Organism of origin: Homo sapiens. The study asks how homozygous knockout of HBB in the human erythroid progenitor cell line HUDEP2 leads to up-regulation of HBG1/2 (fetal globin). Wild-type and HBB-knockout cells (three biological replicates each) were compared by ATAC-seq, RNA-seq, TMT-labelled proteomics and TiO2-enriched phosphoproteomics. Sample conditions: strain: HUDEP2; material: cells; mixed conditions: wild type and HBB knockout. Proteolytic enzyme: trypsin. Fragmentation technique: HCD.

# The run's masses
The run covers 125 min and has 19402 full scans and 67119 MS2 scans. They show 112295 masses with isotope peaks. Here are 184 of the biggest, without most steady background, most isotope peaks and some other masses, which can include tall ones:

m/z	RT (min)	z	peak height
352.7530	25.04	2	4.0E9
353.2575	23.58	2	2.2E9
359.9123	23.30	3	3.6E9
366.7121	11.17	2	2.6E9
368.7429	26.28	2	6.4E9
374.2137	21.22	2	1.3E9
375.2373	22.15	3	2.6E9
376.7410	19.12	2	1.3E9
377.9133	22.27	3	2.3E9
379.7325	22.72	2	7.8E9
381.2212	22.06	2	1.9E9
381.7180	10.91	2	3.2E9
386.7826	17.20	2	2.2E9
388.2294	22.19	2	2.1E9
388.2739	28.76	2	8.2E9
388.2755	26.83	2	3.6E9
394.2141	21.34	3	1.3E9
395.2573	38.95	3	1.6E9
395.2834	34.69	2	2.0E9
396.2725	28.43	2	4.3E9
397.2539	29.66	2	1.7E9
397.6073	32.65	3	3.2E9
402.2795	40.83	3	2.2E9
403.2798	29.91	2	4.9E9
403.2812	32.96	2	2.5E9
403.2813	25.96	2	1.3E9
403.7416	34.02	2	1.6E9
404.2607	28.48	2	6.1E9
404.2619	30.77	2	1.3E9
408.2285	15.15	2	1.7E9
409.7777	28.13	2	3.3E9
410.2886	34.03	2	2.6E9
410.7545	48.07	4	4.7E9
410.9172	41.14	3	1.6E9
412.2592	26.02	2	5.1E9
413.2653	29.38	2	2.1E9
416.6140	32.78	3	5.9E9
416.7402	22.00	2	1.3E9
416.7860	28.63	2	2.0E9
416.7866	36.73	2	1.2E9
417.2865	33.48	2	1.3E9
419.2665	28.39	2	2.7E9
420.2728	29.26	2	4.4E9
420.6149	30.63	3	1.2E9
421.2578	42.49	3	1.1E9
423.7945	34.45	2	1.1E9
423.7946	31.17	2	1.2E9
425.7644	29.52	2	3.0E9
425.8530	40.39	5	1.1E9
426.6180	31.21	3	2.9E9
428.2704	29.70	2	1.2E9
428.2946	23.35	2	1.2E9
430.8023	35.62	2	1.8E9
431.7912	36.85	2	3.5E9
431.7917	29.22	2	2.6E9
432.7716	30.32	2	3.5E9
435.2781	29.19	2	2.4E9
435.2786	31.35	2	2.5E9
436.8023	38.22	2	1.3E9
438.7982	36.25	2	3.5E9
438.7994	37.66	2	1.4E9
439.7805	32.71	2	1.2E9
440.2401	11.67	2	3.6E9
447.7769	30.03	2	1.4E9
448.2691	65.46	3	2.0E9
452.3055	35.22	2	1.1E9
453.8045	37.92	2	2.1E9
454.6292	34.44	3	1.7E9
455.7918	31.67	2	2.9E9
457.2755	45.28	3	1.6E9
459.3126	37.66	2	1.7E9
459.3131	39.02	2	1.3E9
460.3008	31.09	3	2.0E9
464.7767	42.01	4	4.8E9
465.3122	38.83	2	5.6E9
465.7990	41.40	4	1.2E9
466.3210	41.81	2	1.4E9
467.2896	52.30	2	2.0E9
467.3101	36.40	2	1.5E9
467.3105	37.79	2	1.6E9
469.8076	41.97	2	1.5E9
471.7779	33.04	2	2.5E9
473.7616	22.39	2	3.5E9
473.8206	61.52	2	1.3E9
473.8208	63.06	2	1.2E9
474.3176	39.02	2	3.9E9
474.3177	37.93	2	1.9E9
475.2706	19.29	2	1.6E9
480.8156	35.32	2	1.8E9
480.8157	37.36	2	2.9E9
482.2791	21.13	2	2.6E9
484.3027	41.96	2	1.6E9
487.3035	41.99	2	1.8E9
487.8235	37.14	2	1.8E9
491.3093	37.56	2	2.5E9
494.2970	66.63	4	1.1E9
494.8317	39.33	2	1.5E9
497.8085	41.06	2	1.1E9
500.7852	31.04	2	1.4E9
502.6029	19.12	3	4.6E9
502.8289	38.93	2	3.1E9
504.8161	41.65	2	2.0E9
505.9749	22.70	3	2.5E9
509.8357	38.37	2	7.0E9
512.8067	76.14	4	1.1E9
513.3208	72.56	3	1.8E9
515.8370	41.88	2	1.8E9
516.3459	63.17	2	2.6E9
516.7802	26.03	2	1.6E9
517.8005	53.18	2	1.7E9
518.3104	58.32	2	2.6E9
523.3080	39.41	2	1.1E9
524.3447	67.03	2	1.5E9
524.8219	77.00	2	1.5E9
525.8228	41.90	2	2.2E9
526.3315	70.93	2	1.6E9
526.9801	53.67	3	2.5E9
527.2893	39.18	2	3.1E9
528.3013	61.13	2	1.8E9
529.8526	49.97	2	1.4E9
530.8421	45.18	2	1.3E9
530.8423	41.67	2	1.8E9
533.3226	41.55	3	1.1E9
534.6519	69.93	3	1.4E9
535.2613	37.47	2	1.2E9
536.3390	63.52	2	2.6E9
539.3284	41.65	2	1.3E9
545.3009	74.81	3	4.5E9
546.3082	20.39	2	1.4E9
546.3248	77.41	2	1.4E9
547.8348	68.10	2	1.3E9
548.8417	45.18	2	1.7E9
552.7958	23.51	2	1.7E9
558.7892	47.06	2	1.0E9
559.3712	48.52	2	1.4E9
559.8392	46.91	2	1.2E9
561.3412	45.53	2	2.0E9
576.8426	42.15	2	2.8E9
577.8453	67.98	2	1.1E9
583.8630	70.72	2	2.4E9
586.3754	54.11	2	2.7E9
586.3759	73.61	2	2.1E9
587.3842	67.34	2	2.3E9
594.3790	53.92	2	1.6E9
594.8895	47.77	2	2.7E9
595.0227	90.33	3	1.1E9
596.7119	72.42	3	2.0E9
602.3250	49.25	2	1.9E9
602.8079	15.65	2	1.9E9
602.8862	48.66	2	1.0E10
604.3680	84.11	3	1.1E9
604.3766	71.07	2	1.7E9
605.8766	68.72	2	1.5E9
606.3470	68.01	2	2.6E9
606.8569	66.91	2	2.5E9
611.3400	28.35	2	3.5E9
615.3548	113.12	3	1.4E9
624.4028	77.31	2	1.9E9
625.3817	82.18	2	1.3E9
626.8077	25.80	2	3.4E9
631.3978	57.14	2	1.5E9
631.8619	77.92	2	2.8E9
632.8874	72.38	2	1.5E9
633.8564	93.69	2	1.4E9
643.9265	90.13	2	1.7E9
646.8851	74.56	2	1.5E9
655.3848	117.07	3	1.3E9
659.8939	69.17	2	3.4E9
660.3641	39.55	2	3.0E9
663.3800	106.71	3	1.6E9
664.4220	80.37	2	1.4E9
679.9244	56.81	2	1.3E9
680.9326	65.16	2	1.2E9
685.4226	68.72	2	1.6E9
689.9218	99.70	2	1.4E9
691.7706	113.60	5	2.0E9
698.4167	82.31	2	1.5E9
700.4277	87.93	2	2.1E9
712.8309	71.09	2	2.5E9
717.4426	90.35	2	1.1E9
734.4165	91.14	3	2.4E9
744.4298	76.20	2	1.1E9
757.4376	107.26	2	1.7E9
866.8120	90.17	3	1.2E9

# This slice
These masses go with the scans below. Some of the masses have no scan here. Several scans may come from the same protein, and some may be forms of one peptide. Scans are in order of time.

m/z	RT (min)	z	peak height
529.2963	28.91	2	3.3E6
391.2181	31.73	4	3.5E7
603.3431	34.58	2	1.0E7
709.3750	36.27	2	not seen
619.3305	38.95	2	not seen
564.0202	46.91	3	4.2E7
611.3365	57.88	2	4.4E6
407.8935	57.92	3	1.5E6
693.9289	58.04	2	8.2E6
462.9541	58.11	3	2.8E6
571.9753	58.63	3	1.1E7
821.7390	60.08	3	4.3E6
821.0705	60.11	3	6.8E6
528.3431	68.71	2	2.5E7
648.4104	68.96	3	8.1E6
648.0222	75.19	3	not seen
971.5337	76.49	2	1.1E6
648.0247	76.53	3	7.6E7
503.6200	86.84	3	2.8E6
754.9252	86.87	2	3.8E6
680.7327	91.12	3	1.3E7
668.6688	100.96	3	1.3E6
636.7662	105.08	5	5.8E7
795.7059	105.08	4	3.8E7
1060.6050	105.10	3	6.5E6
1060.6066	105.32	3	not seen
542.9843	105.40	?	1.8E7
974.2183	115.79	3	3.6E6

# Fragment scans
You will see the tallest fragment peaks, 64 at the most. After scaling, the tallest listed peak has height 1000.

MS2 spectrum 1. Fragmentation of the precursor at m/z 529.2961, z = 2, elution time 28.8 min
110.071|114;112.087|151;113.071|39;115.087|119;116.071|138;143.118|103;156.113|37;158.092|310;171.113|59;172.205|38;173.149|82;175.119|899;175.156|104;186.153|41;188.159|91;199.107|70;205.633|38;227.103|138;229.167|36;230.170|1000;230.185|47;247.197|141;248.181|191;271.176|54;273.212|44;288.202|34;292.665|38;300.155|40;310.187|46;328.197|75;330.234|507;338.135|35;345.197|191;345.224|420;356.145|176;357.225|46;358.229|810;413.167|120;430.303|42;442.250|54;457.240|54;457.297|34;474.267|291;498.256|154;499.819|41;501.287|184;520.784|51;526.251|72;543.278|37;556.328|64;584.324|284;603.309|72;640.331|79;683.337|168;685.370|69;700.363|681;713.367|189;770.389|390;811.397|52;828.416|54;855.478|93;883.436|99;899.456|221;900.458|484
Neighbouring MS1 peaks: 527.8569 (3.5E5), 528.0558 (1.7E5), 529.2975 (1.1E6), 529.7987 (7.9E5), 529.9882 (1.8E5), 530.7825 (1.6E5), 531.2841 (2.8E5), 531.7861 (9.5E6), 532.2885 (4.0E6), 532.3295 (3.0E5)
Peak identities: y1 +R = 175.119, y2 +L = 288.202, y3 +G = 345.224, y4 +E = 474.267, y5 +E = 603.309, y6 +P = 700.363, b1 +[TMT6plex]-Q = 358.229, b3 +PE = 584.324, b4 +E = 713.367, b5 +G = 770.389, y1-NH3 = 158.092, y2-NH3 = 271.176, y3-NH3 = 328.197, y4-NH3 = 457.240, y6-NH3 = 683.337, a1 = 330.234, a3 = 556.328, a4 = 685.370, precursor-NH3++ = 520.784, int. GL-CO = 143.118, int. GL = 171.113, int. PE-CO = 199.107, int. PE = 227.103, int. EGL = 300.155, int. PEE-H2O = 338.135, int. PEE = 356.145, int. PEEG = 413.167, int. PEEGL = 526.251, immonium R-NH3 = 112.087, tag ion = 230.170
Potential peptides:
1) [TMT6plex]-QPEEGLR (0.99)
From: Condensin-2 complex subunit G2 (NCAPG2, Q86XI2)

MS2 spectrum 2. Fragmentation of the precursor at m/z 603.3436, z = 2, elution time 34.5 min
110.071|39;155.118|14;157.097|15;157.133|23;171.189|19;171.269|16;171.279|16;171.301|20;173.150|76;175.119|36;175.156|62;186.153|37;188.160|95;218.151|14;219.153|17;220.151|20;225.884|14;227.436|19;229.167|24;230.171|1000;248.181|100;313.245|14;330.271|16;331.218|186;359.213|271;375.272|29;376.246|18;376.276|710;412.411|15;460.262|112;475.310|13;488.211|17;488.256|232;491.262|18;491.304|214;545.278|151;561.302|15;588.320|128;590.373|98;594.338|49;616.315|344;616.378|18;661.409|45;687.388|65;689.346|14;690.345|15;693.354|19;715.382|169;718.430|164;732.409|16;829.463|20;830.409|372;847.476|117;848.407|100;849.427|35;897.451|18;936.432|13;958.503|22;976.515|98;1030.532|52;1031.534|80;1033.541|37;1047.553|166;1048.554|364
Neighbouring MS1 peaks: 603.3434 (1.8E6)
Peak identities: y1 +K[TMT6plex] = 376.276, y2 +D = 491.304, y3 +V = 590.373, y4 +A = 661.409, y5 +G = 718.430, y6 +E = 847.476, b1 +[TMT6plex]-E = 359.213, b2 +E = 488.256, b3 +G = 545.278, b4 +A = 616.315, b5 +V = 715.382, b6 +D = 830.409, y6-H2O = 829.463, a1 = 331.218, a2 = 460.262, a4 = 588.320, a5 = 687.388, precursor-H2O++ = 594.338, tag ion = 230.171
Potential peptides:
1) [TMT6plex]-EEGAVDK[TMT6plex] (0.99)
From: Condensin-2 complex subunit G2 (NCAPG2, Q86XI2)

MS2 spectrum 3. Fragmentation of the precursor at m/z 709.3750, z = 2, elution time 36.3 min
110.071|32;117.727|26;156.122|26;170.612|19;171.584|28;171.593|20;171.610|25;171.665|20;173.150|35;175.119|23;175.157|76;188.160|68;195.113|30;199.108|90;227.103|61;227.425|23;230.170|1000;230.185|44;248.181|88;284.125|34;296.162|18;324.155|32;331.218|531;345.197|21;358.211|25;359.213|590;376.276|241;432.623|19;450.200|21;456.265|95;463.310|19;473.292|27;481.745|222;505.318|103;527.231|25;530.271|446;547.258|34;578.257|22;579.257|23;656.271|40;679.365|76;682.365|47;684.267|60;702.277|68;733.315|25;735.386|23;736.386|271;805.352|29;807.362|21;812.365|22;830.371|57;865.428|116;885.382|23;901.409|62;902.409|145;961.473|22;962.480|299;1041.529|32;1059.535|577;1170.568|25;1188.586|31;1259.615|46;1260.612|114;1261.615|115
Peak identities: y1 +K[+229.1629] = 376.276, y2 +E = 505.318, y3 +C[+71.0371] = 679.365, y4 +G = 736.386, y5 +E = 865.428, y6 +P = 962.480, y6++ = 481.745, y7 +P = 1059.535, y7++ = 530.271, b1 +[+229.1629]-E = 359.213, b2 +P = 456.265, b4 +PE = 682.365, y7-H2O = 1041.529, a1 = 331.218, int. PP = 195.113, int. PE-CO = 199.108, int. PE = 227.103, int. PEG = 284.125, int. PPE = 324.155, int. PPEGC[+71.0371]E = 684.267, tag ion = 230.170
Potential peptides:
1) [+229.1629]-EPPEGC[+71.0371]EK[+229.1629] (0.90)
From: Protein FAM117A (FAM117A, Q9C073)

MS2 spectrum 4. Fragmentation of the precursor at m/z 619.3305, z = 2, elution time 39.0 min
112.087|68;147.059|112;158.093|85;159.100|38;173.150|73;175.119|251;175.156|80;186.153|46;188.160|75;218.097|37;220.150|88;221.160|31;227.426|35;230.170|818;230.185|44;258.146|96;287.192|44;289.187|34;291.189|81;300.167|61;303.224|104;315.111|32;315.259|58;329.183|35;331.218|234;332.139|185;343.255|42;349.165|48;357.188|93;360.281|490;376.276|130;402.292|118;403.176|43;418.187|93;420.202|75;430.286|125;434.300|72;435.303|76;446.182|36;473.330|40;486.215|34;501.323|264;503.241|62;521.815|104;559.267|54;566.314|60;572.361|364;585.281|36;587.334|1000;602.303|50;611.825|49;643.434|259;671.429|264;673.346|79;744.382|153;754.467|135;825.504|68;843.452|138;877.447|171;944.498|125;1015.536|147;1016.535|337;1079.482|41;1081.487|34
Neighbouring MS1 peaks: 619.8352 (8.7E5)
Peak identities: y1 +R = 175.119, y2 +C[+71.0371] = 349.165, y3 +A = 420.202, b1 +[+229.1629]-T = 331.218, b2 +V = 430.286, b3 +A = 501.323, b4 +A = 572.361, b5 +V = 671.429, y1-NH3 = 158.093, y2-NH3 = 332.139, y3-NH3 = 403.176, y4-CH4SO = 503.241, y6-CH4SO = 673.346, y7-CH4SO = 744.382, y8-CH4SO = 843.452, b6-CH4SO = 754.467, b7-CH4SO = 825.504, a1 = 303.224, a2 = 402.292, a3 = 473.330, a5 = 643.434, precursor-CH4SO++ = 587.334, immonium R-NH3 = 112.087, tag ion = 230.170
Potential peptides:
1) [+229.1629]-TVAAVM[+15.9949]AC[+71.0371]R (0.90)
From: ER membrane protein complex subunit 1 (EMC1, Q8N766)

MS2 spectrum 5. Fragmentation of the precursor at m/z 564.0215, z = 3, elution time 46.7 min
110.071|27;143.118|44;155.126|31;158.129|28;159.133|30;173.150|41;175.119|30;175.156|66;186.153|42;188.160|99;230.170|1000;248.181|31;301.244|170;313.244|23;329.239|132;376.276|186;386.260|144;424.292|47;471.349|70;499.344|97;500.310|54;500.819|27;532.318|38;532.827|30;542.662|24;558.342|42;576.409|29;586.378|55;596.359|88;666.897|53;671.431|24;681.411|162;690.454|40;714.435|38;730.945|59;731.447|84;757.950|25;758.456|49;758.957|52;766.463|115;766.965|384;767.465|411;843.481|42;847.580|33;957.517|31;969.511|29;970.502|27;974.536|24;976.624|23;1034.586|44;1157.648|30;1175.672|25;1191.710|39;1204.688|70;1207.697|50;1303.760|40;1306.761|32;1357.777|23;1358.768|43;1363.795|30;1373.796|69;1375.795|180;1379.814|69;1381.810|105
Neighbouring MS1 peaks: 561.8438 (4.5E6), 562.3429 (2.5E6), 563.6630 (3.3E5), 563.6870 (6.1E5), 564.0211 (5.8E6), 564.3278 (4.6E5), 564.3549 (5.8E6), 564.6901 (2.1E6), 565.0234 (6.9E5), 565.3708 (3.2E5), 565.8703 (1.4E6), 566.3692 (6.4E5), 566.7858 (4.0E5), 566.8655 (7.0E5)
Peak identities: y1 +K[TMT6plex] = 376.276, y3 +NK[TMT6plex] = 847.580, y3++ = 424.292, y4 +E = 976.624, y6 +SQ = 1191.710, y6++ = 596.359, y8++ +GI = 681.411, b1 +[TMT6plex]-V = 329.239, b2 +G = 386.260, b3 +I = 499.344, b4 +S = 586.378, b5 +Q = 714.435, b6 +E = 843.481, b7 +N = 957.517, a1 = 301.244, a3 = 471.349, precursor-NH3+++ = 558.342, tag ion = 230.170
Potential peptides:
1) [TMT6plex]-VGISQENK[TMT6plex]K[TMT6plex] (0.99)
From: PSME3-interacting protein (PSME3IP1, Q9GZU8)

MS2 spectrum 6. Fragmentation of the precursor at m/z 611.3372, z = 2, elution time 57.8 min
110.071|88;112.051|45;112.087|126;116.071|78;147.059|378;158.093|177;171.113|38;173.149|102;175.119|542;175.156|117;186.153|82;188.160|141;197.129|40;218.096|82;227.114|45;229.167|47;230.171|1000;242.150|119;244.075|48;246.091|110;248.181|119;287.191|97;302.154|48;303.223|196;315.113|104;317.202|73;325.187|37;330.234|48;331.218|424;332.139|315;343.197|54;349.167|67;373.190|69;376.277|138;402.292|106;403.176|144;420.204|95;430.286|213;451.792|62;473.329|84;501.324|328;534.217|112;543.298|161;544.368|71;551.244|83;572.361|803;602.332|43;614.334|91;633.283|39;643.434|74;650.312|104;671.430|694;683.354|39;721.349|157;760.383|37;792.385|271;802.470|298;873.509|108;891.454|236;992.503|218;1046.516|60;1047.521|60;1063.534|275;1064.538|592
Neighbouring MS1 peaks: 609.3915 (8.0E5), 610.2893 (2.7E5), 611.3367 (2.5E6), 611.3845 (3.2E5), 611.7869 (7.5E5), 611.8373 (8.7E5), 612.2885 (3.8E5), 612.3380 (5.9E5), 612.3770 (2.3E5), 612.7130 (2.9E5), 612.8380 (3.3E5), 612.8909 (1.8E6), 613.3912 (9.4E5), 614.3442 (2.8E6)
Relative to scan 4, this peptide measures about 15.99 Da lighter. The peaks in common include scan 4's b1, b2, b3, b4, b5, y1, y2 and y3.
Peak identities: y1 +R = 175.119, y2 +C[+71.0371] = 349.167, y3 +A = 420.204, y4 +M = 551.244, y5 +V = 650.312, y6 +A = 721.349, y7 +A = 792.385, y8 +V = 891.454, b1 +[+229.1629]-T = 331.218, b2 +V = 430.286, b3 +A = 501.324, b4 +A = 572.361, b5 +V = 671.430, b6 +M = 802.470, b7 +A = 873.509, y1-NH3 = 158.093, y2-NH3 = 332.139, y3-NH3 = 403.176, y4-NH3 = 534.217, y5-NH3 = 633.283, a1 = 303.223, a2 = 402.292, a3 = 473.329, a4 = 544.368, a5 = 643.434, precursor-H2O++ = 602.332, int. VA = 171.113, int. AC[+71.0371]-CO = 218.096, int. VAA = 242.150, int. AC[+71.0371] = 246.091, int. AVM = 302.154, int. AAVM = 373.190, immonium R-NH3 = 112.087, tag ion = 230.171
Potential peptides:
1) [+229.1629]-TVAAVMAC[+71.0371]R (0.90)
From: ER membrane protein complex subunit 1 (EMC1, Q8N766)

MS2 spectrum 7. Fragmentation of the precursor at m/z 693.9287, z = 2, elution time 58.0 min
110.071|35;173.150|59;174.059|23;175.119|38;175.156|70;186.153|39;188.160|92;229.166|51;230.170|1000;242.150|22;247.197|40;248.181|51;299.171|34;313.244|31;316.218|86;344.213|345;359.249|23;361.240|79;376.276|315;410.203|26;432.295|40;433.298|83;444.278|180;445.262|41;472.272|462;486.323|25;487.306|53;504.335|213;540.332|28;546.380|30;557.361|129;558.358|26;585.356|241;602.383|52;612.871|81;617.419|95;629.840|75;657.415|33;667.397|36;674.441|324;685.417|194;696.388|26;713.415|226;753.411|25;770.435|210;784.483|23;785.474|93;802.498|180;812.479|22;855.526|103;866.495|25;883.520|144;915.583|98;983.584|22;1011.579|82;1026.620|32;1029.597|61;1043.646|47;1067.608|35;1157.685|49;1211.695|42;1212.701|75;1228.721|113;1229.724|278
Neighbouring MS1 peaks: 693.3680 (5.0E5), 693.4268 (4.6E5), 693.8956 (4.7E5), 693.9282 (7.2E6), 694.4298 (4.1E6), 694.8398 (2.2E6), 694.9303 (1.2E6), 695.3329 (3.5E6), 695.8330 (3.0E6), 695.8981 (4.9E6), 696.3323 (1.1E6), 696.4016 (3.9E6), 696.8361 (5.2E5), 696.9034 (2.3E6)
Peak identities: y1 +K[TMT6plex] = 376.276, y2 +Q = 504.335, y3 +L = 617.419, y4 +G = 674.441, y5 +Q = 802.498, y6 +L = 915.583, y7 +Q = 1043.646, b1 +[TMT6plex]-N = 344.213, b2 +Q = 472.272, b3 +L = 585.356, b4 +Q = 713.415, b5 +G = 770.435, b6 +L = 883.520, b7 +Q = 1011.579, y1-NH3 = 359.249, y2-H2O = 486.323, y2-NH3 = 487.306, y4-NH3 = 657.415, y5-NH3 = 785.474, y7-NH3 = 1026.620, b4-NH3 = 696.388, b5-NH3 = 753.411, b6-NH3 = 866.495, a1 = 316.218, a2 = 444.278, a3 = 557.361, a6 = 855.526, a7 = 983.584, precursor-NH3++ = 685.417, int. QL = 242.150, int. LQG = 299.171, tag ion = 230.170
Potential peptides:
1) [TMT6plex]-NQLQGLQK[TMT6plex] (0.99)
From: Condensin-2 complex subunit G2 (NCAPG2, Q86XI2)

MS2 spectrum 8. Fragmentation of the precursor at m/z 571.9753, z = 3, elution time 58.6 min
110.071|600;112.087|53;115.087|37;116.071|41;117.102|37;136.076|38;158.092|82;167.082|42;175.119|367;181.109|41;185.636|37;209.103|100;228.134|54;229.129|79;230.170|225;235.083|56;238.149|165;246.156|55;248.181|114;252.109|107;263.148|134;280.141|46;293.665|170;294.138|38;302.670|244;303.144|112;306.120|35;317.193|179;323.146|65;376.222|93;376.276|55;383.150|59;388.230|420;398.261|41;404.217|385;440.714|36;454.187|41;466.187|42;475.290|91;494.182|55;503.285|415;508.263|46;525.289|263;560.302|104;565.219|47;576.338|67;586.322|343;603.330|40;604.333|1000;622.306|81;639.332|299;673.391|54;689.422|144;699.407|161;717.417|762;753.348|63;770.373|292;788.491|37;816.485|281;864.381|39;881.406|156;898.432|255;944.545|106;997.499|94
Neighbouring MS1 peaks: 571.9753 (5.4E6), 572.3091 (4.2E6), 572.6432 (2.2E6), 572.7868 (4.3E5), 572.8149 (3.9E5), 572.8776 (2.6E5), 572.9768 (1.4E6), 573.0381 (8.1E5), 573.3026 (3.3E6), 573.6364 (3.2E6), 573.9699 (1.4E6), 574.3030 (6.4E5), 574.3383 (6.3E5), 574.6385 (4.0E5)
Peak identities: y1 +R = 175.119, y2 +A = 246.156, y3 +A = 317.193, y4 +A = 388.230, y5 +H = 525.289, y5++ = 263.148, y6 +N = 639.332, y7 +M = 770.373, y8 +Q = 898.432, y9 +V = 997.499, b1 +[+229.1629]-C[+71.0371] = 404.217, b2 +V = 503.285, b3 +T = 604.333, b4 +L = 717.417, b5 +V = 816.485, b6 +Q = 944.545, y1-NH3 = 158.092, y2-NH3 = 229.129, y5-NH3 = 508.263, y6-NH3 = 622.306, y7-NH3 = 753.348, y8-NH3 = 881.406, b3-H2O = 586.322, b4-H2O = 699.407, a1 = 376.222, a2 = 475.290, a3 = 576.338, a4 = 689.422, a5 = 788.491, int. HA-CO = 181.109, int. HA = 209.103, int. VQ = 228.134, int. NH = 252.109, int. HAA = 280.141, int. NHA = 323.146, int. MNH = 383.150, int. MNHA = 454.187, immonium H = 110.071, immonium R-NH3 = 112.087, tag ion = 230.170
Potential peptides:
1) [+229.1629]-C[+71.0371]VTLVQMNHAAAR (0.90)
From: Condensin-2 complex subunit G2 (NCAPG2, Q86XI2)

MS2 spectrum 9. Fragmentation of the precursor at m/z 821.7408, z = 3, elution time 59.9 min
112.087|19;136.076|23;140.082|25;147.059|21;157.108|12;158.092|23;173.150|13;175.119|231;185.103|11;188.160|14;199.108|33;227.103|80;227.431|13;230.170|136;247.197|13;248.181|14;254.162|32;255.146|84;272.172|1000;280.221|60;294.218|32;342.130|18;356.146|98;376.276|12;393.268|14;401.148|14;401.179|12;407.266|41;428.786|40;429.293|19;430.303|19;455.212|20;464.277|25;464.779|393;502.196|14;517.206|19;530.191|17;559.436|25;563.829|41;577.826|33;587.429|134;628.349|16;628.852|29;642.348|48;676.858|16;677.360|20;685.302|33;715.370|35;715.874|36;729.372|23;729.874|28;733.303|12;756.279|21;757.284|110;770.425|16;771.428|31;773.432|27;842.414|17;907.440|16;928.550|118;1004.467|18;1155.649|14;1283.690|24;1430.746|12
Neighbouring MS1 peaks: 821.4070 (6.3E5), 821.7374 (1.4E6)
Peak identities: y1 +R = 175.119, y2 +P = 272.172, y8 = 1004.467, b1 +[+229.1629]-K[+229.1629] = 587.429, b1++ = 294.218, b3++ +PE = 407.266, b4 +D = 928.550, b4++ = 464.779, b6++ +PE = 577.826, b7 +E = 1283.690, b7++ = 642.348, b8++ +C[+71.0371] = 729.372, b10++ +PE = 842.414, y1-H2O = 157.108, y1-NH3 = 158.092, y2-H2O = 254.162, y2-NH3 = 255.146, a1 = 559.436, int. PE-CO = 199.108, int. PE = 227.103, int. PED = 342.130, int. PEE = 356.146, int. EC[+71.0371]P = 401.148, int. PEEV = 455.212, int. PEEC[+71.0371] = 530.191, int. PEEVYD = 733.303, immonium R-NH3 = 112.087, immonium Y = 136.076, tag ion = 230.170, b8++ 13C = 729.874
Potential peptides:
1) [+229.1629]-K[+229.1629]PEDPEEC[+71.0371]PEEVYDPR as its M+2 isotope (0.90)
From: PSME3-interacting protein (PSME3IP1, Q9GZU8)

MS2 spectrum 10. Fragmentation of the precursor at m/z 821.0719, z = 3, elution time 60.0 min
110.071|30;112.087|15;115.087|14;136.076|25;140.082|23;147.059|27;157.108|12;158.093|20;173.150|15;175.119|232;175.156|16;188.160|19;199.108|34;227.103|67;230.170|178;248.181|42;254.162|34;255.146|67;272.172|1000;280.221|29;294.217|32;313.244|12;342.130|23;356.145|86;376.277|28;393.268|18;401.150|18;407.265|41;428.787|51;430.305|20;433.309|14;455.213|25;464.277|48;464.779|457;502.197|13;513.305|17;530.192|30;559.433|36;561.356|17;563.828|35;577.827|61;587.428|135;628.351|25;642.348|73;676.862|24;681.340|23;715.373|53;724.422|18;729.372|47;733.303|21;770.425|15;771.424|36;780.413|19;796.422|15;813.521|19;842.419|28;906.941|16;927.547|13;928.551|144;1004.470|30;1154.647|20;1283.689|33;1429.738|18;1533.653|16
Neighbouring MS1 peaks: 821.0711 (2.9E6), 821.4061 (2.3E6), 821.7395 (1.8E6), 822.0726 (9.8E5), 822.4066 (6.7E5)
Peak identities: y1 +R = 175.119, y2 +P = 272.172, y8 = 1004.470, y12 = 1533.653, b1 +[+229.1629]-K[+229.1629] = 587.428, b1++ = 294.217, b3 +PE = 813.521, b3++ = 407.265, b4 +D = 928.551, b4++ = 464.779, b5++ +P = 513.305, b6 +E = 1154.647, b6++ = 577.827, b7 +E = 1283.689, b7++ = 642.348, b8++ +C[+71.0371] = 729.372, b10++ +PE = 842.419, b11++ +E = 906.941, y1-H2O = 157.108, y1-NH3 = 158.093, y2-H2O = 254.162, y2-NH3 = 255.146, a1 = 559.433, int. PE-CO = 199.108, int. PE = 227.103, int. PED = 342.130, int. PEE = 356.145, int. EC[+71.0371]P = 401.150, int. PEEV = 455.213, int. PEEC[+71.0371] = 530.192, int. PEEVYD = 733.303, immonium R-NH3 = 112.087, immonium Y = 136.076, tag ion = 230.170
Potential peptides:
1) [+229.1629]-K[+229.1629]PEDPEEC[+71.0371]PEEVYDPR (0.90)
From: PSME3-interacting protein (PSME3IP1, Q9GZU8)

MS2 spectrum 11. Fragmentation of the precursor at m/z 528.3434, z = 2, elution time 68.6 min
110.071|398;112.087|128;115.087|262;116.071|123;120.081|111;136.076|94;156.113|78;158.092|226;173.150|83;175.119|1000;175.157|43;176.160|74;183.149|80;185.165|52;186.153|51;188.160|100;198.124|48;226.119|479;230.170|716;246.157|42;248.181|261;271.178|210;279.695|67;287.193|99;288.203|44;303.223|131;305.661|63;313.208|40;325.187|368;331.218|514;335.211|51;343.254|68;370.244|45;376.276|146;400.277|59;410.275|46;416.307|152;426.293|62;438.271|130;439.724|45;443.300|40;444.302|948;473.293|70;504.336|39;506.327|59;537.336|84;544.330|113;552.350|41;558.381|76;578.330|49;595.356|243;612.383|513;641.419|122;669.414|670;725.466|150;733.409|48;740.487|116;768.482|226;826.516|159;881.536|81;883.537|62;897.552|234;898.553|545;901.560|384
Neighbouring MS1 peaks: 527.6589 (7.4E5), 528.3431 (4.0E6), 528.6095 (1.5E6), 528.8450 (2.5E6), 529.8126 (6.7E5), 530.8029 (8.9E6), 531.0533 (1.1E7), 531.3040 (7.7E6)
Peak identities: y1 +R = 175.119, y2 +L = 288.203, y7 = 725.466, b1 +[TMT6plex]-T = 331.218, b2 +L = 444.302, b5 +PAG = 669.414, b6 +V = 768.482, y1-NH3 = 158.092, y2-NH3 = 271.178, y3-NH3 = 370.244, y6-NH3 = 595.356, b2-H2O = 426.293, a1 = 303.223, a2 = 416.307, a5 = 641.419, a6 = 740.487, int. PAG = 226.119, int. PAGV = 325.187, int. PAGVL = 438.271, immonium R-NH3 = 112.087, tag ion = 230.170
Potential peptides:
1) [TMT6plex]-TLPAGVLR (0.95)
From: Dendritic cell nuclear protein 1 (DCANP1, Q8TF63)

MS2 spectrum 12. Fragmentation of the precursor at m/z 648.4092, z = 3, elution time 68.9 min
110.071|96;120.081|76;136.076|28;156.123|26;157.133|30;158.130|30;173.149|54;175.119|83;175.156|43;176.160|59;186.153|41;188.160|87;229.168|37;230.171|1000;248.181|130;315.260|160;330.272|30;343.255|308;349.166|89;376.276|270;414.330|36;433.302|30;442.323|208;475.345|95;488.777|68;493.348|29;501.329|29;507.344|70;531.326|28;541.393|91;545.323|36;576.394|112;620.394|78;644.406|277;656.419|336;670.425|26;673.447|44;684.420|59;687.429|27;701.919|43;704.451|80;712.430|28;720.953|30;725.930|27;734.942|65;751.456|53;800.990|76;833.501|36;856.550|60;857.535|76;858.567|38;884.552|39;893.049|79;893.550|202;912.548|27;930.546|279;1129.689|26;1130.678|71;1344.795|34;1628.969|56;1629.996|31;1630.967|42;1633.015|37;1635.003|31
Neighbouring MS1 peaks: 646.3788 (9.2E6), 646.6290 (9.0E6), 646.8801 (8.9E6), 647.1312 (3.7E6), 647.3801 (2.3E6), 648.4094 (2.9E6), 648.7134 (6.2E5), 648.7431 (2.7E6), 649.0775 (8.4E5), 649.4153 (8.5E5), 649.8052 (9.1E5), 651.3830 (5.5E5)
Peak identities: y1 +K[TMT6plex] = 376.276, y2 +V = 475.345, y3 +T = 576.394, y4 +Q = 704.451, y5 +E = 833.501, y6 +P = 930.546, y7++ +K[TMT6plex] = 644.406, y8++ +D = 701.919, y9++ +V = 751.456, y10++ +V = 800.990, b1 +[TMT6plex]-L = 343.255, b2 +V = 442.323, b3 +V = 541.393, b4 +D = 656.419, b5++ +K[TMT6plex] = 507.344, b7++ +PE = 620.394, b8++ +Q = 684.420, b9++ +T = 734.942, y4-NH3 = 687.429, a1 = 315.260, a2 = 414.330, tag ion = 230.171
Potential peptides:
1) [TMT6plex]-LVVDK[TMT6plex]PEQTVK[TMT6plex] (0.99)
From: Mitochondrial nucleoid-associated protein 1 (MTNAP1, Q9BSJ5)

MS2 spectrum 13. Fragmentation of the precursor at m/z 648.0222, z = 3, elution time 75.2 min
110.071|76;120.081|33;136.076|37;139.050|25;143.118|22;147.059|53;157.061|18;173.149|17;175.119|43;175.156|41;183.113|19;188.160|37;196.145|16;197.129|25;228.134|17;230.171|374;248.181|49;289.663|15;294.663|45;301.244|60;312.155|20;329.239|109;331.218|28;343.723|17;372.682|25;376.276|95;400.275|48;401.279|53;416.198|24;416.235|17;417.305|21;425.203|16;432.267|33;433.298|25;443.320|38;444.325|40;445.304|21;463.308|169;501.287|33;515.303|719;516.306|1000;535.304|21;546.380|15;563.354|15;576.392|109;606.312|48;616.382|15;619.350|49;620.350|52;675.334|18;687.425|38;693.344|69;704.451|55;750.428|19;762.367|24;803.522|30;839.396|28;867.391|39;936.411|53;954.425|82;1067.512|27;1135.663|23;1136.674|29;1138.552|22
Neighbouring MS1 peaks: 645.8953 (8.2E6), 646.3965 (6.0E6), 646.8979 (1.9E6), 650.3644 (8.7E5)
Peak identities: y1 +K[+229.1629] = 376.276, y2 +S = 463.308, y3 +L = 576.392, y4 +Q = 704.451, y5 +V = 803.522, b1 +[+229.1629]-T = 331.218, b2 +T = 432.267, b3 +C[+71.0371] = 606.312, b4 +S = 693.344, b5 +C[+71.0371] = 867.391, b6 +S = 954.425, b7 +L = 1067.512, b8 +A = 1138.552, y4-NH3 = 687.425, y4-H2O++ = 343.723, b4-H2O = 675.334, b6-H2O = 936.411, a5 = 839.396, tag ion = 230.171
Potential peptides:
1) [+229.1629]-TTC[+71.0371]SC[+71.0371]SLAVQLSK[+229.1629] as its M+1 isotope (0.90)
From: ATPase GET3 (GET3, O43681)

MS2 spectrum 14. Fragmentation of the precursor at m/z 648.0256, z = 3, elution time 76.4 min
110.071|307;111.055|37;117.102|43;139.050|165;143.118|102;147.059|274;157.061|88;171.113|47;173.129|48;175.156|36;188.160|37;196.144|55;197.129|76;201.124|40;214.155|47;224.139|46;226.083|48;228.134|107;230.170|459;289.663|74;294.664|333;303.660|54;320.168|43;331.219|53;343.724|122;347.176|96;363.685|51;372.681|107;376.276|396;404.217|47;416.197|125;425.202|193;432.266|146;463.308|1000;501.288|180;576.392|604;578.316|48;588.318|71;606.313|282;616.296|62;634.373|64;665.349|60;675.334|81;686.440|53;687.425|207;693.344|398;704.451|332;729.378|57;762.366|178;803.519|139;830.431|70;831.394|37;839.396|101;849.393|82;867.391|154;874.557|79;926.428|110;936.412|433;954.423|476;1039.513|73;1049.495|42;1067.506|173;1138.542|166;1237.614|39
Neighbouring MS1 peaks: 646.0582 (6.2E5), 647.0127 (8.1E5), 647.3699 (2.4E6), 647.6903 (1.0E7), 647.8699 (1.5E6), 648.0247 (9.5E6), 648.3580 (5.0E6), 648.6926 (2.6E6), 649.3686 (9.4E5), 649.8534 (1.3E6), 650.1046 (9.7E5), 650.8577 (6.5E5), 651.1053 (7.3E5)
Peak identities: y1 +K[+229.1629] = 376.276, y2 +S = 463.308, y3 +L = 576.392, y4 +Q = 704.451, y5 +V = 803.519, y6 +A = 874.557, b1 +[+229.1629]-T = 331.219, b2 +T = 432.266, b3 +C[+71.0371] = 606.313, b4 +S = 693.344, b5 +C[+71.0371] = 867.391, b6 +S = 954.423, b7 +L = 1067.506, b8 +A = 1138.542, b9 +V = 1237.614, y4-H2O = 686.440, y4-NH3 = 687.425, y4-H2O++ = 343.724, b4-H2O = 675.334, b6-H2O = 936.412, b7-H2O = 1049.495, a3 = 578.316, a4 = 665.349, a5 = 839.396, a6 = 926.428, a7 = 1039.513, int. AV-CO = 143.118, int. AV = 171.113, int. SL-CO = 173.129, int. SL = 201.124, int. VQ = 228.134, tag ion = 230.170
Potential peptides:
1) [+229.1629]-TTC[+71.0371]SC[+71.0371]SLAVQLSK[+229.1629] as its M+1 isotope (0.90)
From: ATPase GET3 (GET3, O43681)

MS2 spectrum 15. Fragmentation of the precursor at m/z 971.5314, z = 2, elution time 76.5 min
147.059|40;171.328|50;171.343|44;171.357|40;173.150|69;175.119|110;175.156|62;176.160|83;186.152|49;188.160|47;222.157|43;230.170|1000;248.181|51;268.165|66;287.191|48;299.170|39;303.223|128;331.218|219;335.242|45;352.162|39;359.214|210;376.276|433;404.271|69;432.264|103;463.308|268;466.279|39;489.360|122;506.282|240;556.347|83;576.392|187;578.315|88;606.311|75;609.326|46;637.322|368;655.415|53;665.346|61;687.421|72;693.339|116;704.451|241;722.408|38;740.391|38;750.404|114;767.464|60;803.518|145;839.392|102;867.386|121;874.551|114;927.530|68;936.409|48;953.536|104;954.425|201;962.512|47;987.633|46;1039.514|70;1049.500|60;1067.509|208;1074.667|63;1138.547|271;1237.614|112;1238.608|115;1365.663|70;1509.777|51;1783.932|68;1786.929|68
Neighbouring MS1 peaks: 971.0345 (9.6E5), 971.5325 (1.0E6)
Peak identities: y1 +K[+229.1629] = 376.276, y2 +S = 463.308, y3 +L = 576.392, y4 +Q = 704.451, y5 +V = 803.518, y6 +A = 874.551, y7 +L = 987.633, y8 +S = 1074.667, y11 +C[+71.0371]SC[+71.0371] = 1509.777, b1 +[+229.1629]-T = 331.218, b2 +T = 432.264, b3 +C[+71.0371] = 606.311, b4 +S = 693.339, b5 +C[+71.0371] = 867.386, b6 +S = 954.425, b7 +L = 1067.509, b8 +A = 1138.547, b9 +V = 1237.614, b10 +Q = 1365.663, y4-NH3 = 687.421, b6-H2O = 936.409, b7-H2O = 1049.500, a1 = 303.223, a2 = 404.271, a3 = 578.315, a4 = 665.346, a5 = 839.392, a7 = 1039.514, precursor-NH3++ = 962.512, int. AVQ = 299.170, tag ion = 230.170, b9 13C = 1238.608
Potential peptides:
1) [+229.1629]-TTC[+71.0371]SC[+71.0371]SLAVQLSK[+229.1629] as its M+1 isotope (0.90)
From: ATPase GET3 (GET3, O43681)

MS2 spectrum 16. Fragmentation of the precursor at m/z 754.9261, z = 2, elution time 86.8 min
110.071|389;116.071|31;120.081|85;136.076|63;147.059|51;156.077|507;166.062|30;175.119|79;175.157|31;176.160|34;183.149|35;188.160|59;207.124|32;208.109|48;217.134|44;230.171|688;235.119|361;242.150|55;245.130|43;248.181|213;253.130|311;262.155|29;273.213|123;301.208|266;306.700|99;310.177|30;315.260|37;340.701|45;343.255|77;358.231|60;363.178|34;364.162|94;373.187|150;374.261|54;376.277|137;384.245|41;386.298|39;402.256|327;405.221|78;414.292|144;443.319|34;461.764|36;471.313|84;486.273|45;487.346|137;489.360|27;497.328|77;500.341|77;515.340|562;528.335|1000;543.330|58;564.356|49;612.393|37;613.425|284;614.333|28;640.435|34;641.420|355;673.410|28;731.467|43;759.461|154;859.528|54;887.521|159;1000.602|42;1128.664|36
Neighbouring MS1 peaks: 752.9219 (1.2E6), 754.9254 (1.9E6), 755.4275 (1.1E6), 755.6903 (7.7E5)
Peak identities: y1 +H = 156.077, y2 +P = 253.130, b1 +[TMT6plex]-A = 301.208, b2 +T = 402.256, b3 +I = 515.340, b4 +P = 612.393, b5 +F = 759.461, b6 +Q = 887.521, b7 +L = 1000.602, b8 +Q = 1128.664, y2-H2O = 235.119, y3-H2O = 363.178, y3-NH3 = 364.162, b2-H2O = 384.245, b3-H2O = 497.328, a1 = 273.213, a2 = 374.261, a3 = 487.346, a5 = 731.467, a6 = 859.528, int. PF-CO = 217.134, int. QL = 242.150, int. PF = 245.130, int. PFQ = 373.187, int. IPFQ = 486.273, int. PFQLQ = 614.333, immonium H = 110.071, immonium F = 120.081, tag ion = 230.171
Potential peptides:
1) [TMT6plex]-ATIPFQLQQPH (0.99)
From: Protein FAM117A (FAM117A, Q9C073)

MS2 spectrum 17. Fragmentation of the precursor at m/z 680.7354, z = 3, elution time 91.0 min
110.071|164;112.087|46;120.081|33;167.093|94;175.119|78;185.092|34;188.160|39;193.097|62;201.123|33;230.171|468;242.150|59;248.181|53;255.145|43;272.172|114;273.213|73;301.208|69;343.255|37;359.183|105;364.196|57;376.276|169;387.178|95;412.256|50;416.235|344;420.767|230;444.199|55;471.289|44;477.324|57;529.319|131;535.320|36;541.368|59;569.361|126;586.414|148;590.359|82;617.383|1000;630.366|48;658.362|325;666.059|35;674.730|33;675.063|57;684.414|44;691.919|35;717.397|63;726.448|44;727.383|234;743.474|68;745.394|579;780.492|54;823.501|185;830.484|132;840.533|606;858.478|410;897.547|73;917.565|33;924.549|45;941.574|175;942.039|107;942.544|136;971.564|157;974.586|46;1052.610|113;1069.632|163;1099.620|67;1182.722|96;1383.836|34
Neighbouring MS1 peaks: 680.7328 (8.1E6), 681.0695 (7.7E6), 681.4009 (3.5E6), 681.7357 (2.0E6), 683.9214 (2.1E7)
Peak identities: y1 +R = 175.119, y2 +P = 272.172, y5 +GGK[TMT6plex] = 743.474, y6 +P = 840.533, y6++ = 420.767, y7 +T = 941.574, y7++ = 471.289, y8 +Q = 1069.632, y8++ = 535.320, y9 +L = 1182.722, y11++ +SL = 691.919, b1 +[TMT6plex]-A = 301.208, b2 +D = 416.235, b3 +L = 529.319, b4 +E = 658.362, b5 +S = 745.394, b6 +L = 858.478, b7 +L = 971.564, b8 +Q = 1099.620, y2-NH3 = 255.145, y5-NH3 = 726.448, y6-NH3 = 823.501, y6-NH3++ = 412.256, y7-NH3 = 924.549, y8-NH3 = 1052.610, b5-H2O = 727.383, a1 = 273.213, a4 = 630.366, a5 = 717.397, a6 = 830.484, precursor-H2O+++ = 674.730, precursor-NH3+++ = 675.063, int. SL = 201.123, int. LQ = 242.150, int. PGGK[TMT6plex] = 569.361, immonium R-NH3 = 112.087, tag ion = 230.171
Potential peptides:
1) [TMT6plex]-ADLESLLQTPGGK[TMT6plex]PR (0.99)
From: Condensin-2 complex subunit G2 (NCAPG2, Q86XI2)

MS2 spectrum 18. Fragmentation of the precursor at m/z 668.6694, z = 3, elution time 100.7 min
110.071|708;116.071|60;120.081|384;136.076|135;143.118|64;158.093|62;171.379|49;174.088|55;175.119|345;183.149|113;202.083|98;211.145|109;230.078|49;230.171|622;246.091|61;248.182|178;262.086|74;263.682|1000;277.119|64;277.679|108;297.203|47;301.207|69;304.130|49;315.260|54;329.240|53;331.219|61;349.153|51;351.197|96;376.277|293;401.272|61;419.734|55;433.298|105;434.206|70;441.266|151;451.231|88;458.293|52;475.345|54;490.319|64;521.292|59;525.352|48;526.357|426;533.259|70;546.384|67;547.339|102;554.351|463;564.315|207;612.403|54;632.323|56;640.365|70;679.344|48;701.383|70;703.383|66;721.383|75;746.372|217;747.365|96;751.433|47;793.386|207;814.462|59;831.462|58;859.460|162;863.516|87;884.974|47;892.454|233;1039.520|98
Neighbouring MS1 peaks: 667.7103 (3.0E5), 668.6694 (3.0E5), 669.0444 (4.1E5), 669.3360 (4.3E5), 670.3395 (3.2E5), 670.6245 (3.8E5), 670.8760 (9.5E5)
Peak identities: none made
Potential peptides: no confident match

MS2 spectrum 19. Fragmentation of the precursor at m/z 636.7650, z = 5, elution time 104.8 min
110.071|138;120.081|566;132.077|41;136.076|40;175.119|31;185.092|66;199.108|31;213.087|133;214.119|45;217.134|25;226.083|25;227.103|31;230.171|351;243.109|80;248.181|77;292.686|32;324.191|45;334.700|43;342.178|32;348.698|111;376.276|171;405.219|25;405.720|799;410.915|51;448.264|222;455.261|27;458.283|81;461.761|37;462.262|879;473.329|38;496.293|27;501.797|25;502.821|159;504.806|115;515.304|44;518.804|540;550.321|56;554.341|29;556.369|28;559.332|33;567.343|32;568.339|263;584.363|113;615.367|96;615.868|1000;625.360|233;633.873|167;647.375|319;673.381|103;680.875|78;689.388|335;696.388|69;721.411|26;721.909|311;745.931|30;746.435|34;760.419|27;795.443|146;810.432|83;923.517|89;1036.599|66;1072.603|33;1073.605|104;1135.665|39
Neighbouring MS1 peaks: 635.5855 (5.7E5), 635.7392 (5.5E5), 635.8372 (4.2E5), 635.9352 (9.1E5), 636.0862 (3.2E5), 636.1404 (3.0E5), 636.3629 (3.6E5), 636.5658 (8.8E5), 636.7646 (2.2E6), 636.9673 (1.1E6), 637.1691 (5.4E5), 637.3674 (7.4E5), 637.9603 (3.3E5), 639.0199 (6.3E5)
Peak identities: y1 +K[+229.1629] = 376.276, y2 +C[+71.0371] = 550.321, y3 +P = 647.375, y3++ = 324.191, y4++ +K[+229.1629] = 502.821, y5++ +E = 567.343, y6++ +P = 615.868, y6+++ = 410.915, y7++ +D = 673.381, y8++ +P = 721.909, y9++ +F = 795.443, b2 +[+229.1629]-ID = 458.283, b3 +T = 559.332, b4 +H = 696.388, b4++ = 348.698, b5 +N = 810.432, b5++ = 405.720, b6 +I = 923.517, b6++ = 462.262, b7 +I = 1036.599, b7++ = 518.804, b8 +V = 1135.665, b8++ = 568.339, b9++ +N = 625.360, b10++ +Q = 689.388, b11++ +L = 745.931, b10-NH3++ = 680.875, int. PD-CO = 185.092, int. PE-CO = 199.108, int. PD = 213.087, int. VN = 214.119, int. PE = 227.103, int. NQ = 243.109, int. VNQ = 342.178, int. IVNQ = 455.261, int. PEK[+229.1629] = 584.363, immonium H = 110.071, immonium F = 120.081, tag ion = 230.171, b11++ 13C = 746.435
Potential peptides:
1) [+229.1629]-IDTHNIIVNQLVFPDPEK[+229.1629]PC[+71.0371]K[+229.1629] as its M+1 isotope (0.90)
From: ATPase GET3 (GET3, O43681)

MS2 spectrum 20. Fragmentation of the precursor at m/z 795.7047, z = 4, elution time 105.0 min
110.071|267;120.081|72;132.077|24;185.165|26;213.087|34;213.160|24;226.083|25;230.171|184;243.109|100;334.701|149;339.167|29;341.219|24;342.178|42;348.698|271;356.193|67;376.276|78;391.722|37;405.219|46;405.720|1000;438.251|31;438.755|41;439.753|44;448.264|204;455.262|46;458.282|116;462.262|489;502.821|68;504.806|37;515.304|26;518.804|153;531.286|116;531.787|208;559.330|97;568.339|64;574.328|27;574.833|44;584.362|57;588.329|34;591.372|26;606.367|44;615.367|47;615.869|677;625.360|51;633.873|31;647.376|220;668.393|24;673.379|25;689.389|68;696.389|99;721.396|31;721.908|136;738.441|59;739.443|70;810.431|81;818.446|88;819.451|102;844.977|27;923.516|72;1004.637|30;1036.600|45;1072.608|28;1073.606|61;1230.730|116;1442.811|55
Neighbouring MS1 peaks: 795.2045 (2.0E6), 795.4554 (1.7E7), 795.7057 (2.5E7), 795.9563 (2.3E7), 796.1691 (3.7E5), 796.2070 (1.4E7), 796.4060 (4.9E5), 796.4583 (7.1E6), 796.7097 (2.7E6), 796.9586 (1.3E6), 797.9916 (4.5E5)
Peak identities: y1 +K[+229.1629] = 376.276, y3 +PC[+71.0371] = 647.376, y4 +K[+229.1629] = 1004.637, y4++ = 502.821, y6 +PE = 1230.730, y6++ = 615.869, y7++ +D = 673.379, y8 +P = 1442.811, y8++ = 721.908, y10++ +VF = 844.977, b2 +[+229.1629]-ID = 458.282, b3 +T = 559.330, b4 +H = 696.389, b4++ = 348.698, b5 +N = 810.431, b5++ = 405.720, b6 +I = 923.516, b6++ = 462.262, b7 +I = 1036.600, b7++ = 518.804, b8++ +V = 568.339, b9++ +N = 625.360, b10++ +Q = 689.389, a4 = 668.393, int. IV-CO = 185.165, int. PD = 213.087, int. IV = 213.160, int. NQ = 243.109, int. NII = 341.219, int. VNQ = 342.178, int. NQL = 356.193, int. IVNQ = 455.262, int. PEK[+229.1629] = 584.362, immonium H = 110.071, immonium F = 120.081, tag ion = 230.171
Potential peptides:
1) [+229.1629]-IDTHNIIVNQLVFPDPEK[+229.1629]PC[+71.0371]K[+229.1629] as its M+1 isotope (0.90)
From: ATPase GET3 (GET3, O43681)

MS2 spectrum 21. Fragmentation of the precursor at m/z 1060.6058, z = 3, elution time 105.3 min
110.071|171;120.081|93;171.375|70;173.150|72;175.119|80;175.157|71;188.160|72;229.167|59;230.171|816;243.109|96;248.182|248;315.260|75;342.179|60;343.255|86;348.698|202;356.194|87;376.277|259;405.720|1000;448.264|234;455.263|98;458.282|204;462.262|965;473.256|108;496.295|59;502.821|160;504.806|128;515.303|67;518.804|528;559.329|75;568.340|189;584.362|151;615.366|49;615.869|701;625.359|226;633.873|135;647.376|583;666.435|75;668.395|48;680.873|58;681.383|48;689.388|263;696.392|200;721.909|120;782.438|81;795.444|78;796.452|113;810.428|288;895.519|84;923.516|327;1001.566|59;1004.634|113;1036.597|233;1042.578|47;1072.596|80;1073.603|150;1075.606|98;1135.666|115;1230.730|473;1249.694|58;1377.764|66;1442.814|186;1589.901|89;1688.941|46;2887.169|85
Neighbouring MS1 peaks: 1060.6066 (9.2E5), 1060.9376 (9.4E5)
Peak identities: y1 +K[+229.1629] = 376.277, y3 +PC[+71.0371] = 647.376, y4 +K[+229.1629] = 1004.634, y4++ = 502.821, y6 +PE = 1230.730, y6++ = 615.869, y8 +PD = 1442.814, y8++ = 721.909, y9++ +F = 795.444, y10 +V = 1688.941, b1 +[+229.1629]-I = 343.255, b2 +D = 458.282, b3 +T = 559.329, b4 +H = 696.392, b4++ = 348.698, b5 +N = 810.428, b5++ = 405.720, b6 +I = 923.516, b6++ = 462.262, b7 +I = 1036.597, b7++ = 518.804, b8 +V = 1135.666, b8++ = 568.340, b9++ +N = 625.359, b10 +Q = 1377.764, b10++ = 689.388, b10-NH3++ = 680.873, a1 = 315.260, a4 = 668.395, a5 = 782.438, a6 = 895.519, precursor++ = 1589.901, int. NQ = 243.109, int. VNQ = 342.179, int. NQL = 356.194, int. IVNQ = 455.263, int. PEK[+229.1629] = 584.362, immonium H = 110.071, immonium F = 120.081, tag ion = 230.171
Potential peptides:
1) [+229.1629]-IDTHNIIVNQLVFPDPEK[+229.1629]PC[+71.0371]K[+229.1629] as its M+1 isotope (0.90)
From: ATPase GET3 (GET3, O43681)

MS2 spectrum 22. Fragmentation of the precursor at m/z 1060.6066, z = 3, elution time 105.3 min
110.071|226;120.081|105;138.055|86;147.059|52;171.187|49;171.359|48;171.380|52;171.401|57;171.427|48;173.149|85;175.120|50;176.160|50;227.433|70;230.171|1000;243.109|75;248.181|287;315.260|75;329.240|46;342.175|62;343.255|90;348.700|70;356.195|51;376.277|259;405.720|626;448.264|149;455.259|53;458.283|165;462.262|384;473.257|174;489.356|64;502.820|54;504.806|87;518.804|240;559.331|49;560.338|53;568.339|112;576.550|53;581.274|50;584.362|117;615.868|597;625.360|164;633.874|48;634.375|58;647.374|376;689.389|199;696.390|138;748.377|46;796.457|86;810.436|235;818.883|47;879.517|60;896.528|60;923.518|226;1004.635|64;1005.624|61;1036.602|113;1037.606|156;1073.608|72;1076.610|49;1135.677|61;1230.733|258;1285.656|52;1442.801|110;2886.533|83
Peak identities: y1 +K[+229.1629] = 376.277, y3 +PC[+71.0371] = 647.374, y4 +K[+229.1629] = 1004.635, y4++ = 502.820, y6 +PE = 1230.733, y6++ = 615.868, y8 +PD = 1442.801, b1 +[+229.1629]-I = 343.255, b2 +D = 458.283, b3 +T = 559.331, b4 +H = 696.390, b4++ = 348.700, b5 +N = 810.436, b5++ = 405.720, b6 +I = 923.518, b6++ = 462.262, b7 +I = 1036.602, b7++ = 518.804, b8 +V = 1135.677, b8++ = 568.339, b9++ +N = 625.360, b10++ +Q = 689.389, a1 = 315.260, int. NQ = 243.109, int. VNQ = 342.175, int. NQL = 356.195, int. IVNQ = 455.259, int. PEK[+229.1629] = 584.362, immonium H = 110.071, immonium F = 120.081, tag ion = 230.171, b3 13C = 560.338, b7 13C = 1037.606
Potential peptides:
1) [+229.1629]-IDTHNIIVNQLVFPDPEK[+229.1629]PC[+71.0371]K[+229.1629] as its M+1 isotope (0.90)
From: ATPase GET3 (GET3, O43681)

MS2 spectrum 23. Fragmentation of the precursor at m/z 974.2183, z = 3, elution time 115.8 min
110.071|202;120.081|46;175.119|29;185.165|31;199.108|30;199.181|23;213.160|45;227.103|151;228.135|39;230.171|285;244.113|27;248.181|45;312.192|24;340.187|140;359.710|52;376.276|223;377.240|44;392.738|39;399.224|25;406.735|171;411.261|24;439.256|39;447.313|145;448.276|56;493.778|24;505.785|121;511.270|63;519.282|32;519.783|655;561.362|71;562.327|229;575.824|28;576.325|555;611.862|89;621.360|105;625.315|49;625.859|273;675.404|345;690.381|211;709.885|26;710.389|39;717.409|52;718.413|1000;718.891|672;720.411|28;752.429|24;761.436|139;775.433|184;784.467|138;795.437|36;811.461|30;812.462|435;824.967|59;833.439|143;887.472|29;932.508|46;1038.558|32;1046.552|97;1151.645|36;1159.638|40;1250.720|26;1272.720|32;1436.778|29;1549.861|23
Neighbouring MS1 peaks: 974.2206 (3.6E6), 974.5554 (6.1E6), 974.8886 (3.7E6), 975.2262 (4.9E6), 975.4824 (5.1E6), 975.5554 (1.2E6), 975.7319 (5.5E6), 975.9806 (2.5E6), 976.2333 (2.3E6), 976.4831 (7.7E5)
Peak identities: y1 +K[+229.1629] = 376.276, y2 +A = 447.313, y3 +C[+71.0371] = 621.360, y4 +P = 718.413, y4++ = 359.710, y5 +D = 833.439, y6 +V = 932.508, y7 +N = 1046.552, y8 +I = 1159.638, y9 +L = 1272.720, b1 +[+229.1629]-F = 377.240, b2 +A = 448.276, b3 +L = 561.362, b4 +N = 675.404, b5 +H = 812.462, b5++ = 406.735, b7 +PE = 1038.558, b7++ = 519.783, b8 +L = 1151.645, b8++ = 576.325, b9 +V = 1250.720, b9++ = 625.859, b10++ +E = 690.381, b11 +G = 1436.778, b11++ = 718.891, b12 +L = 1549.861, b12++ = 775.433, b13++ +V = 824.967, b5-NH3 = 795.437, b7-NH3++ = 511.270, b11-H2O++ = 709.885, a5 = 784.467, int. LV-CO = 185.165, int. PE-CO = 199.108, int. LV = 213.160, int. PE = 227.103, int. LN = 228.135, int. PEL = 340.187, int. LVEG = 399.224, int. PELV = 439.256, immonium H = 110.071, immonium F = 120.081, tag ion = 230.171, b11-H2O++ 13C = 710.389
Potential peptides:
1) [+229.1629]-FALNHPELVEGLVLINVDPC[+71.0371]AK[+229.1629] (0.90)
From: Protein NDRG3 (NDRG3, Q9UGV2)

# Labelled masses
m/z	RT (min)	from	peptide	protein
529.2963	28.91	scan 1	[TMT6plex]-QPEEGLR	NCAPG2
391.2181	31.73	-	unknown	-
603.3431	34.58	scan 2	[TMT6plex]-EEGAVDK[TMT6plex]	NCAPG2
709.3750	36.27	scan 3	[+229.1629]-EPPEGC[+71.0371]EK[+229.1629]	FAM117A
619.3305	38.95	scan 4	[+229.1629]-TVAAVM[+15.9949]AC[+71.0371]R	EMC1
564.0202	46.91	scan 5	[TMT6plex]-VGISQENK[TMT6plex]K[TMT6plex]	PSME3IP1
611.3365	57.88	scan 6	[+229.1629]-TVAAVMAC[+71.0371]R	EMC1
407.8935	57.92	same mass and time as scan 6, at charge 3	[+229.1629]-TVAAVMAC[+71.0371]R	EMC1
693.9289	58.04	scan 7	[TMT6plex]-NQLQGLQK[TMT6plex]	NCAPG2
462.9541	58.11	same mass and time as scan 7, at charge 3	[TMT6plex]-NQLQGLQK[TMT6plex]	NCAPG2
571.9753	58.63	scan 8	[+229.1629]-C[+71.0371]VTLVQMNHAAAR	NCAPG2
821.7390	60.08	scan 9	[+229.1629]-K[+229.1629]PEDPEEC[+71.0371]PEEVYDPR as its M+2 isotope	PSME3IP1
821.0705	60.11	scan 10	[+229.1629]-K[+229.1629]PEDPEEC[+71.0371]PEEVYDPR	PSME3IP1
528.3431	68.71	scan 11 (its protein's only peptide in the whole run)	[TMT6plex]-TLPAGVLR	DCANP1 (rests on one peptide)
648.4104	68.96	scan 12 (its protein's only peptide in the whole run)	[TMT6plex]-LVVDK[TMT6plex]PEQTVK[TMT6plex]	MTNAP1 (rests on one peptide)
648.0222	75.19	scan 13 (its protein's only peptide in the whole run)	[+229.1629]-TTC[+71.0371]SC[+71.0371]SLAVQLSK[+229.1629] as its M+1 isotope	GET3 (rests on one peptide)
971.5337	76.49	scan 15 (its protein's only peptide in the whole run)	[+229.1629]-TTC[+71.0371]SC[+71.0371]SLAVQLSK[+229.1629] as its M+1 isotope	GET3 (rests on one peptide)
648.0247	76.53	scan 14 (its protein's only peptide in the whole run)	[+229.1629]-TTC[+71.0371]SC[+71.0371]SLAVQLSK[+229.1629] as its M+1 isotope	GET3 (rests on one peptide)
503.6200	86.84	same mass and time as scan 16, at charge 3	[TMT6plex]-ATIPFQLQQPH	FAM117A
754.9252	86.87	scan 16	[TMT6plex]-ATIPFQLQQPH	FAM117A
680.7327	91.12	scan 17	[TMT6plex]-ADLESLLQTPGGK[TMT6plex]PR	NCAPG2
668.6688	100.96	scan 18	unknown	-
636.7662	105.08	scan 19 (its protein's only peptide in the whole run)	[+229.1629]-IDTHNIIVNQLVFPDPEK[+229.1629]PC[+71.0371]K[+229.1629] as its M+1 isotope	GET3 (rests on one peptide)
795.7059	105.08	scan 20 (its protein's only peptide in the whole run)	[+229.1629]-IDTHNIIVNQLVFPDPEK[+229.1629]PC[+71.0371]K[+229.1629] as its M+1 isotope	GET3 (rests on one peptide)
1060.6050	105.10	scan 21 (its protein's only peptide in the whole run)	[+229.1629]-IDTHNIIVNQLVFPDPEK[+229.1629]PC[+71.0371]K[+229.1629] as its M+1 isotope	GET3 (rests on one peptide)
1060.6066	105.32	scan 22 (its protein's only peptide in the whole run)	[+229.1629]-IDTHNIIVNQLVFPDPEK[+229.1629]PC[+71.0371]K[+229.1629] as its M+1 isotope	GET3 (rests on one peptide)
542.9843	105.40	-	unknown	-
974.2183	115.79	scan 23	[+229.1629]-FALNHPELVEGLVLINVDPC[+71.0371]AK[+229.1629]	NDRG3

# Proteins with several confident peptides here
- Scans 1, 2, 7, 8 and 17: 5 peptides of Condensin-2 complex subunit G2 (NCAPG2, Q86XI2). These scans cover residues 249-256, 540-552, 698-704, 797-811 and 972-978 of its 1143 residues.
- Scans 3 and 16: 2 peptides of Protein FAM117A (FAM117A, Q9C073). These scans cover residues 46-56 and 339-346 of its 453 residues.
- Scans 5, 9 and 10: 2 peptides of PSME3-interacting protein (PSME3IP1, Q9GZU8). These scans cover residues 37-52 and 122-130 of its 254 residues.
- Scans 13, 14, 15, 19, 20, 21 and 22: 2 peptides of ATPase GET3 (GET3, O43681). These scans cover residues 51-63 and 270-290 of its 348 residues.